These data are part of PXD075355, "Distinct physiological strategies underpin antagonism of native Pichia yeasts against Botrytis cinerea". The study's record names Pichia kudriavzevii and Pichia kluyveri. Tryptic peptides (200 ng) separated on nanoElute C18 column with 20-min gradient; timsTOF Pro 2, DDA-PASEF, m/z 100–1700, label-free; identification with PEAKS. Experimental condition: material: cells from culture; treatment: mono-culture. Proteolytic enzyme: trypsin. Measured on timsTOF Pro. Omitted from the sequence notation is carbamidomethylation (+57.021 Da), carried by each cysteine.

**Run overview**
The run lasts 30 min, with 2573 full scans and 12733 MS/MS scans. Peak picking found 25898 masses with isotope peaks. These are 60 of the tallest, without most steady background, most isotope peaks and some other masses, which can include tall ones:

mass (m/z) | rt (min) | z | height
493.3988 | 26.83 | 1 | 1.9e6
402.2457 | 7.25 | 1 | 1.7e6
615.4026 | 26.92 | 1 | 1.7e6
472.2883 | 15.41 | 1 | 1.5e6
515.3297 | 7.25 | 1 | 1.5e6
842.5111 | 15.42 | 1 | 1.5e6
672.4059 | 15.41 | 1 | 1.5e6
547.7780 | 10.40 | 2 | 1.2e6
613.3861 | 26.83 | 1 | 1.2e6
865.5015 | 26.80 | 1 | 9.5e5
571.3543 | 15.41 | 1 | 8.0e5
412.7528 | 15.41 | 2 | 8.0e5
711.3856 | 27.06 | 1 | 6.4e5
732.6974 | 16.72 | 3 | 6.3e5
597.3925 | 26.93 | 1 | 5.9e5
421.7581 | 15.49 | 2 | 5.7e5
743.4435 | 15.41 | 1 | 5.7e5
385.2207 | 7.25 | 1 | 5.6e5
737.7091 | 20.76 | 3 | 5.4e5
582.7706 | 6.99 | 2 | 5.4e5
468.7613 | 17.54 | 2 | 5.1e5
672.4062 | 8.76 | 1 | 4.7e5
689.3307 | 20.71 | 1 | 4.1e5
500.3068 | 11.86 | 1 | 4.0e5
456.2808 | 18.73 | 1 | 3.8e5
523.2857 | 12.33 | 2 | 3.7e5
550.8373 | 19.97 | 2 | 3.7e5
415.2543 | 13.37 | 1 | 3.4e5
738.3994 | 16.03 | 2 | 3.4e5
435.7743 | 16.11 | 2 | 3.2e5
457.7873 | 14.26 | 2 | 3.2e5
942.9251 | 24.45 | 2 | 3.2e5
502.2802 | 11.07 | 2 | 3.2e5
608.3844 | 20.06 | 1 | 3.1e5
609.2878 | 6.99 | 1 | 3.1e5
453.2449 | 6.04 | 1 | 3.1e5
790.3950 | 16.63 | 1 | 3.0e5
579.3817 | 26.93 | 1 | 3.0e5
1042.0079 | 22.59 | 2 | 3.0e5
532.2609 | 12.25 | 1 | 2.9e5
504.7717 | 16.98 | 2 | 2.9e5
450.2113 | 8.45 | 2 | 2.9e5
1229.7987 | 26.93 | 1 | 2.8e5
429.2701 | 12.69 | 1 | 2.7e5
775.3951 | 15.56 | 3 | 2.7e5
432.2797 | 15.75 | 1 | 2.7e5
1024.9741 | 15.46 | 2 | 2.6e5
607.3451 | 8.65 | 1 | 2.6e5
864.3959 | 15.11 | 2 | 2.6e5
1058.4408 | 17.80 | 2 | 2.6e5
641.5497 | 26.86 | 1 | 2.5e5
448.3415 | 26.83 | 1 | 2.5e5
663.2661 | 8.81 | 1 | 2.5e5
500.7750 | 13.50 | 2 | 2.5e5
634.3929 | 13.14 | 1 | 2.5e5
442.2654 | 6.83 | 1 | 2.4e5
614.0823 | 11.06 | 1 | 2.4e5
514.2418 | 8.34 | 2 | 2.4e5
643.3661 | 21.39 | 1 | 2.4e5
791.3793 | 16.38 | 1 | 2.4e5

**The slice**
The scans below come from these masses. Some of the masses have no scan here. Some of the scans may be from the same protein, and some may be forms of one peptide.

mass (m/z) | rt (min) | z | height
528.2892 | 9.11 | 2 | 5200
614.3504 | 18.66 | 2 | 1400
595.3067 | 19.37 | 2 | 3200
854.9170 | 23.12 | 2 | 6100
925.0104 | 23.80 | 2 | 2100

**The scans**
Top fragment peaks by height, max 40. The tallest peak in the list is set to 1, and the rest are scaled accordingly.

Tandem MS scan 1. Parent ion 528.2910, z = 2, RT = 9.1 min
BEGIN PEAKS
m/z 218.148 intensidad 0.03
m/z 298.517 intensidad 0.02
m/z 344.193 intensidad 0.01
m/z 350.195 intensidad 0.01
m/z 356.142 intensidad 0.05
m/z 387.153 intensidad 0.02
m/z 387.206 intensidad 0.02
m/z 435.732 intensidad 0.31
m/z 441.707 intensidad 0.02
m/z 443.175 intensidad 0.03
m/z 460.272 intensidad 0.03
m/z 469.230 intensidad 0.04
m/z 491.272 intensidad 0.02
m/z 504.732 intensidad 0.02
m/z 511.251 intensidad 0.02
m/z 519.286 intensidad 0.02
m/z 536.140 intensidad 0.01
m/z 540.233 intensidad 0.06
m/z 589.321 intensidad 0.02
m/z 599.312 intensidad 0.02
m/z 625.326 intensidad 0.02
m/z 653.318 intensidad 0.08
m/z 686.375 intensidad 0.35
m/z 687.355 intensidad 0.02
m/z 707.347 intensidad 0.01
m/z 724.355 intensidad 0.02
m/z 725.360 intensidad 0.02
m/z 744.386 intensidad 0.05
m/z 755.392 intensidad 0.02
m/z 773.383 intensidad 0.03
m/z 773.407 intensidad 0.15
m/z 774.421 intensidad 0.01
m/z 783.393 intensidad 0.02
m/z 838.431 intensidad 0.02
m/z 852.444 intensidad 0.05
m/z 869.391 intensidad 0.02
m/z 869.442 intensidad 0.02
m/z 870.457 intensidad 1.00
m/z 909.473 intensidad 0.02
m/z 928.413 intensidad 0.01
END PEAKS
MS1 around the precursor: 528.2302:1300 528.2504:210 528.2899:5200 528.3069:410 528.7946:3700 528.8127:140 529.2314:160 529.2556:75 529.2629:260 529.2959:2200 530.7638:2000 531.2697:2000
Assignments: 218.148 [y2+], 460.272 [y4+], 589.321 [y5+], 686.375 [y6+], 773.407 [y7+], 387.206 [y7++], 870.457 [y8+], 435.732 [y8++], 725.360 [b7+], 838.431 [b8+], 909.473 [b9+], 755.392 [y7-H2O+], 852.444 [y8-H2O+], 491.272 [y9-NH3++], 707.347 [b7-H2O+], 519.286 [parent-H2O++], 443.175 [internal SPEE], 469.230 [internal PEEI], 540.233 [internal PSPEE], 653.318 [internal PSPEEI]
Peptide: GKPSPEEIAK
Confidence in the match: confident, 99%

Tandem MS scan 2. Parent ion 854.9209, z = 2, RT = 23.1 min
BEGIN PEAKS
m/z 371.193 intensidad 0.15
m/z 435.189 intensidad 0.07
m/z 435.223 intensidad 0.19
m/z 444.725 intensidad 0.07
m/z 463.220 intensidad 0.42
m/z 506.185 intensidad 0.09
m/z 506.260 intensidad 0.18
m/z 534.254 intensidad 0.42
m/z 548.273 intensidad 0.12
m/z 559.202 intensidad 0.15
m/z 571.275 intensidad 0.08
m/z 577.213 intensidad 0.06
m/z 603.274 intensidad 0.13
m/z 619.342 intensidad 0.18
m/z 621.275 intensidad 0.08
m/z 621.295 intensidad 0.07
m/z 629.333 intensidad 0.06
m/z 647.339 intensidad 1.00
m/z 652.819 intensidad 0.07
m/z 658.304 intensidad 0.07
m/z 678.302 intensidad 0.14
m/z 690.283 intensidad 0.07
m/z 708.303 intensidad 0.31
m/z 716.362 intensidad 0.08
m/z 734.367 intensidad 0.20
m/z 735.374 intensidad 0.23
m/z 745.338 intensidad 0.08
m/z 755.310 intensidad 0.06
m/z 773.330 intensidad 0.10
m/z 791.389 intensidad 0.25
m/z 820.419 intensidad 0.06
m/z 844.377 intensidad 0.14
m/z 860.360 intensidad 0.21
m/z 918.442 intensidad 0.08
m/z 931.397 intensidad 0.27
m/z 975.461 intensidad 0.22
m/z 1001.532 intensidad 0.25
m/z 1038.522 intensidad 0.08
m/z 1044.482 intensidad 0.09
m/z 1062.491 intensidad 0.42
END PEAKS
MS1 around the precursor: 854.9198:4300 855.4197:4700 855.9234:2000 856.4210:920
Assignments: no ion series assigned
Peptide: none found

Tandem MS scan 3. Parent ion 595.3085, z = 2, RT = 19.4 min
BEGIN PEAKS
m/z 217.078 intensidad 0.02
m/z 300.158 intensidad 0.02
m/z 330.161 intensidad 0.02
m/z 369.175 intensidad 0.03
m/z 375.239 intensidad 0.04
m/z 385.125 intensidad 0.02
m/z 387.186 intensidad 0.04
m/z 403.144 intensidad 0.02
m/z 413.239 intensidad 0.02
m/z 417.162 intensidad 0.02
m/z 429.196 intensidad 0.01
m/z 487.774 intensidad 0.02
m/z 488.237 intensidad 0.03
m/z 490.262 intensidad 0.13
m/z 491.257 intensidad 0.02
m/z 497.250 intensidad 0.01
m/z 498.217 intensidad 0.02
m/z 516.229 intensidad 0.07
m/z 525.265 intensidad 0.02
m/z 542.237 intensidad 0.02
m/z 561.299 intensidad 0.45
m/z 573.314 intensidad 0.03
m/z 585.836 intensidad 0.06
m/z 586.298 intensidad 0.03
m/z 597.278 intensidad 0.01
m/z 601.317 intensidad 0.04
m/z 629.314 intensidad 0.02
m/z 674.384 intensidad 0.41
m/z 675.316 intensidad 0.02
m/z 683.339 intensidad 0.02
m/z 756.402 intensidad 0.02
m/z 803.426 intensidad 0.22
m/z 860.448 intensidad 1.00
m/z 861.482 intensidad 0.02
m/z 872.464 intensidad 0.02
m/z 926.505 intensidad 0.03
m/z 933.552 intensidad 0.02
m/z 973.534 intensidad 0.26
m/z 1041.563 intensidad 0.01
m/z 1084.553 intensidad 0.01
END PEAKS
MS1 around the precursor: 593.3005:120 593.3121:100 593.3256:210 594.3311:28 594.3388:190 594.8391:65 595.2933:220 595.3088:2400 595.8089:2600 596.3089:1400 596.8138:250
Assignments: 375.239 [y3+], 490.262 [y4+], 561.299 [y5+], 674.384 [y6+], 803.426 [y7+], 860.448 [y8+], 973.534 [y9+], 387.186 [b4+], 516.229 [b5+], 629.314 [b6+], 369.175 [b4-H2O+], 498.217 [b5-H2O+], 488.237 [a5+], 601.317 [a6+], 586.298 [parent-H2O++], 300.158 [internal EIG], 413.239 [internal IGEI], 429.196 [internal EIGE]
Peptide: SEIGEIADSIR
Confidence in the match: confident, 99%

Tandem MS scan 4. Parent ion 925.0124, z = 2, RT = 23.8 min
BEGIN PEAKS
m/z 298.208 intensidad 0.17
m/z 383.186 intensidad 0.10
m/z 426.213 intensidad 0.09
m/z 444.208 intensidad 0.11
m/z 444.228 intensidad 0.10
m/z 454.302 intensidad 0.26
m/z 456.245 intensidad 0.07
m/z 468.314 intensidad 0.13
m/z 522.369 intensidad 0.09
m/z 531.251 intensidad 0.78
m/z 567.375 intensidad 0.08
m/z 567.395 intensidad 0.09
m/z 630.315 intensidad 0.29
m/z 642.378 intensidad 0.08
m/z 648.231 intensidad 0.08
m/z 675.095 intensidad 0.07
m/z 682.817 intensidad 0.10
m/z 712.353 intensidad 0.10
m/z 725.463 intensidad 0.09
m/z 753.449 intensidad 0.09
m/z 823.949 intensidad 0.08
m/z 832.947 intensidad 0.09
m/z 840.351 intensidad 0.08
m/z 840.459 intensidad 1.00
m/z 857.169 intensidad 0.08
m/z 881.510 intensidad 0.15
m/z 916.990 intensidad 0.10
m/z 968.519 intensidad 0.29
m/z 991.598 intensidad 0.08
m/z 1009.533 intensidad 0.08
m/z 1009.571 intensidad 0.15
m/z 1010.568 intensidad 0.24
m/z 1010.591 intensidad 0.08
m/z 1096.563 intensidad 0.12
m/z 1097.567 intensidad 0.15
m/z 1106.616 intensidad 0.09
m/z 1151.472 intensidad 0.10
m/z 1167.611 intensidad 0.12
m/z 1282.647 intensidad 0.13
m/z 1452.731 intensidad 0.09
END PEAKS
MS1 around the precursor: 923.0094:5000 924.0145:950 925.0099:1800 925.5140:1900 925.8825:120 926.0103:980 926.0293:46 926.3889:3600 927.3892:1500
Assignments: 444.228 [y4+], 531.251 [y5+], 630.315 [y6+], 840.459 [y8+], 968.519 [y9+], 1096.563 [y11+], 1167.611 [y12+], 1282.647 [y13+], 1452.731 [y15+], 832.947 [y17++], 298.208 [b3+], 454.302 [b5+], 567.395 [b6+], 753.449 [b8+], 881.510 [b10+], 1009.571 [b11+], 1106.616 [b12+], 426.213 [y4-H2O+], 823.949 [y17-H2O++], 1097.567 [y11+ isotope]
Peptide: LAIVGLDAGAQPIVSPDGR
Confidence in the match: confident, 99%

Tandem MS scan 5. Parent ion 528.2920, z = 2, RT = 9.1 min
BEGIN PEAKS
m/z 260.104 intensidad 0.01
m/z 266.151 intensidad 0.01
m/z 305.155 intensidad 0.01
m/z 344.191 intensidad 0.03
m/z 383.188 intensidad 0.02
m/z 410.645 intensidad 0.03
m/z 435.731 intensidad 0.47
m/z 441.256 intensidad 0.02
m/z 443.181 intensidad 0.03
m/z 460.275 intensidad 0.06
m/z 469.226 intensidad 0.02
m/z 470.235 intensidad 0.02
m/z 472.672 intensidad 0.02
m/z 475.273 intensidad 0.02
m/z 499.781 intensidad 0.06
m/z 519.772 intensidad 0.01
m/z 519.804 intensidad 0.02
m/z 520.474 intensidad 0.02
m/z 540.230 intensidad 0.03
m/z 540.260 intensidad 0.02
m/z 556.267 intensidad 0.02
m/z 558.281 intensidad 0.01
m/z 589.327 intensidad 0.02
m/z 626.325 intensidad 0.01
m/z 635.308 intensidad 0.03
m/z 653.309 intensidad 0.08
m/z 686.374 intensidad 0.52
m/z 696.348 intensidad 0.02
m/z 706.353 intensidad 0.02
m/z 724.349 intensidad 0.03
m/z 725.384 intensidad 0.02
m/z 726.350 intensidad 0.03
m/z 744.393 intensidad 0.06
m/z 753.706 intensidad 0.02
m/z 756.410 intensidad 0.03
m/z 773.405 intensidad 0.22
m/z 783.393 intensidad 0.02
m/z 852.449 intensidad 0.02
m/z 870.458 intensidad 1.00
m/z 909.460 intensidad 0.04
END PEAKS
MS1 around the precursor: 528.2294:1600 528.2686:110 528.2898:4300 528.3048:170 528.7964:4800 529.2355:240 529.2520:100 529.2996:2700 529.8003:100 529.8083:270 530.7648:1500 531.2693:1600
The same precursor as scan 1 and at about the same time. Shared peaks include scan 1's b9+, y4+, y5+, y6+, y7+, y8+ and y8++.
Assignments: 460.275 [y4+], 589.327 [y5+], 686.374 [y6+], 773.405 [y7+], 870.458 [y8+], 435.731 [y8++], 499.781 [y9++], 909.460 [b9+], 852.449 [y8-H2O+], 266.151 [b3-NH3+], 519.772 [parent-NH3++], 443.181 [internal SPEE], 469.226 [internal PEEI], 540.230 [internal PSPEE]
Peptide: GKPSPEEIAK
Confidence in the match: confident, 99%

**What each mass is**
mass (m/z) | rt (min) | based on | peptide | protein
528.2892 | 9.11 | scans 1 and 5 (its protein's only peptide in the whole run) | GKPSPEEIAK | Arc1 protein (A0AAV5RCE0) (rests on one peptide)
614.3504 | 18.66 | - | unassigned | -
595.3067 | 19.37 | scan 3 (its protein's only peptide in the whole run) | SEIGEIADSIR | Triosephosphate isomerase (A0AAV5R236) (rests on one peptide)
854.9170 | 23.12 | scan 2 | unassigned | -
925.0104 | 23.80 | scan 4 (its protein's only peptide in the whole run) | LAIVGLDAGAQPIVSPDGR | asparagine synthase (glutamine-hydrolyzing) (A0A099P3L9) (rests on one peptide)